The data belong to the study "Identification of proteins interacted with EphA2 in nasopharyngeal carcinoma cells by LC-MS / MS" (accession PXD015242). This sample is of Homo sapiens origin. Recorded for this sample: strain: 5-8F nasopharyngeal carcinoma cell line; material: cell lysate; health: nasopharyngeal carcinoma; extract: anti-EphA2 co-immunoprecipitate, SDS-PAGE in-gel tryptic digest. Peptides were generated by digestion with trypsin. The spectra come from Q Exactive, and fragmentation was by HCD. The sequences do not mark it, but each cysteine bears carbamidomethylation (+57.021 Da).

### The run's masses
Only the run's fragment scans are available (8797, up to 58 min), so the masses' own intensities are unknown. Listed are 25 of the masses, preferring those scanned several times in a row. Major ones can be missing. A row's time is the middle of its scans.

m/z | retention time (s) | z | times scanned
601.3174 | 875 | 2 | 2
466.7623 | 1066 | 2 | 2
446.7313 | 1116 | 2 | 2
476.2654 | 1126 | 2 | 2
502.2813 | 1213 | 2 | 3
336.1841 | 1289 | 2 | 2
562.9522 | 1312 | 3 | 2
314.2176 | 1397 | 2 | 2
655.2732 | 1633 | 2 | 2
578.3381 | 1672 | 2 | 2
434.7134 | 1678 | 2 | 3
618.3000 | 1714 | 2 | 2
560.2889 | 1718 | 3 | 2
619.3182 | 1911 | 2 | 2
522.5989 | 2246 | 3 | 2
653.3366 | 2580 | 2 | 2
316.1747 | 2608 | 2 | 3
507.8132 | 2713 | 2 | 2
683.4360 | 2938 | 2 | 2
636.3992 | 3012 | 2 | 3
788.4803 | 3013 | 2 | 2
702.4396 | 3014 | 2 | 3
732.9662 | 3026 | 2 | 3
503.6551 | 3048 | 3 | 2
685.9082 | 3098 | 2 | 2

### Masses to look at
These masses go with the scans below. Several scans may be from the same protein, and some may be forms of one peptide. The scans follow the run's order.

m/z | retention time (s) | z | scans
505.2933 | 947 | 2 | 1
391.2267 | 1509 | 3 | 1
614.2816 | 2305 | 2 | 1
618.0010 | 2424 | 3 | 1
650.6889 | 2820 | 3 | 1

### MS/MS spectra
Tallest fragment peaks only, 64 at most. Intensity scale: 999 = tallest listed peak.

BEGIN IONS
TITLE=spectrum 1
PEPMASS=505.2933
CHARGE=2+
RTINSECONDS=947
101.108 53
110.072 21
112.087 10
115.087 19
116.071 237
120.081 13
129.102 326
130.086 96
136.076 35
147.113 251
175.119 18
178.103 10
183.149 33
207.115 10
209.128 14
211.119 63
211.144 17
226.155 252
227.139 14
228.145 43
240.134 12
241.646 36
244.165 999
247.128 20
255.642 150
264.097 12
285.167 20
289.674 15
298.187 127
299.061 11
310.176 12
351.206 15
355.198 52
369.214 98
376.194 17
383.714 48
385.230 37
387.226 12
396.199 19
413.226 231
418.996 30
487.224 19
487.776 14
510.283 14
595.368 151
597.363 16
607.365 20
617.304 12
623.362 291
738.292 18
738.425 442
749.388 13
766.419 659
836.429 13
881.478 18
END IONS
Top hit: ARGQPLE[+14.0157]PK, 0.90
Peak annotations:
147.113	y1
244.165	y2
387.226	y3
597.363	y5
228.145	b2
285.167	b3
413.226	b4
207.115	b4 2+
510.283	b5
255.642	b5 2+
623.362	b6
766.419	b7
383.714	b7 2+
129.102	y1-H2O
130.086	y1-NH3
226.155	y2-H2O
227.139	y2-NH3
369.214	y3-H2O
211.119	b2-NH3
396.199	b4-NH3
247.128	b5-NH3 2+
749.388	b7-NH3
385.230	a4
595.368	a6
738.425	a7
183.149	internal PL-CO
211.144	internal PL
101.108	Imm-K
112.087	Imm-R-NH3

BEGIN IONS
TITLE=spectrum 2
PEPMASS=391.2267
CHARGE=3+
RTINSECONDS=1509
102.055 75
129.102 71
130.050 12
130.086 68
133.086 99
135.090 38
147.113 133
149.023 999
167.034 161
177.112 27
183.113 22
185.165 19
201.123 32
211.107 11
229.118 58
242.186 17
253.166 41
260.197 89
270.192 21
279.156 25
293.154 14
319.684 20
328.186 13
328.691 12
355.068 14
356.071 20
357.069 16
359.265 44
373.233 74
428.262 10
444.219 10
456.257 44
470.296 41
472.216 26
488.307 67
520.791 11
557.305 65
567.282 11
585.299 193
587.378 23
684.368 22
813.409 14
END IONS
Top hit: IREGQ[+0.9840]VEVLK, 0.99
From: Caveolae-associated protein 1 (CAVIN1, Q6NZI2)
Peak annotations:
147.113	y1
260.197	y2
359.265	y3
488.307	y4
587.378	y5
270.192	b2
456.257	b4
585.299	b5
293.154	b5 2+
684.368	b6
813.409	b7
129.102	y1-H2O
130.086	y1-NH3
242.186	y2-H2O
470.296	y4-H2O
520.791	y9-H2O 2+
253.166	b2-NH3
567.282	b5-H2O
428.262	a4
557.305	a5
328.186	internal VEV
472.216	internal REGQ[+0.9840]
102.055	Imm-E

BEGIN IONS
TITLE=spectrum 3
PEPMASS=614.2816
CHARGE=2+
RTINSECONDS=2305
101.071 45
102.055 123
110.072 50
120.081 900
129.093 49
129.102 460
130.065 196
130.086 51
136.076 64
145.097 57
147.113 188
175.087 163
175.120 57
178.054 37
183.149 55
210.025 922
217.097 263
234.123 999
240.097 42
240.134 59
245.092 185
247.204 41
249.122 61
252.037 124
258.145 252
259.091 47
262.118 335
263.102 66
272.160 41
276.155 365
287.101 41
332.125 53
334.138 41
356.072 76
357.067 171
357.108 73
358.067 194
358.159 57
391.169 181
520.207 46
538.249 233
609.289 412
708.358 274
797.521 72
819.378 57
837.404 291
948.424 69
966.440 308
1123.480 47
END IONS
Top hit: unassigned

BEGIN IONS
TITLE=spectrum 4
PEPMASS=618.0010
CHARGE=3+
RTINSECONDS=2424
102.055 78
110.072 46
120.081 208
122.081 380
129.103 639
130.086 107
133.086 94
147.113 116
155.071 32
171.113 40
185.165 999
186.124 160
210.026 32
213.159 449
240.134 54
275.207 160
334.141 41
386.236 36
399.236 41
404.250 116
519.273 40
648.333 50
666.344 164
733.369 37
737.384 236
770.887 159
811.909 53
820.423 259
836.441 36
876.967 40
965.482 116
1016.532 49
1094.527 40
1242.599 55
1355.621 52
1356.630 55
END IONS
Top hit: no peptide assigned

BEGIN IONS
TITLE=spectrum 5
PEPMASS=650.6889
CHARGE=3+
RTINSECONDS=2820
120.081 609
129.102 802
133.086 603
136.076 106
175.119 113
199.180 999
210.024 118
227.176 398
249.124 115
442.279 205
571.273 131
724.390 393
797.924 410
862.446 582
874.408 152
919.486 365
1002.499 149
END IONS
Top hit: ILEFFGLKKE[+14.0157]ECPAVR, 0.20; alternatively ILEFFGLKKEE[+14.0157]CPAVR, 0.20
Positional isomers that this scan does not fully resolve.
From: Protein disulfide-isomerase (P4HB, P07237), if the peptide is right
Peak annotations for the leading candidate:
175.119	y1
442.279	y4
874.408	y7
1002.499	y8
724.390	y12 2+
797.924	y13 2+
862.446	y14 2+
227.176	b2
199.180	a2
120.081	Imm-F

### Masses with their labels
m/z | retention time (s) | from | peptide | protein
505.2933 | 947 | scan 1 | ARGQPLE[+14.0157]PK | -
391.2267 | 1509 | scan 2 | IREGQ[+0.9840]VEVLK | CAVIN1
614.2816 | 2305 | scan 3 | unlabelled | -
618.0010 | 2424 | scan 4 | unlabelled | -
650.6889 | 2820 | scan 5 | ILEFFGLKKE[+14.0157]ECPAVR (only a guess) | P4HB, if the peptide is right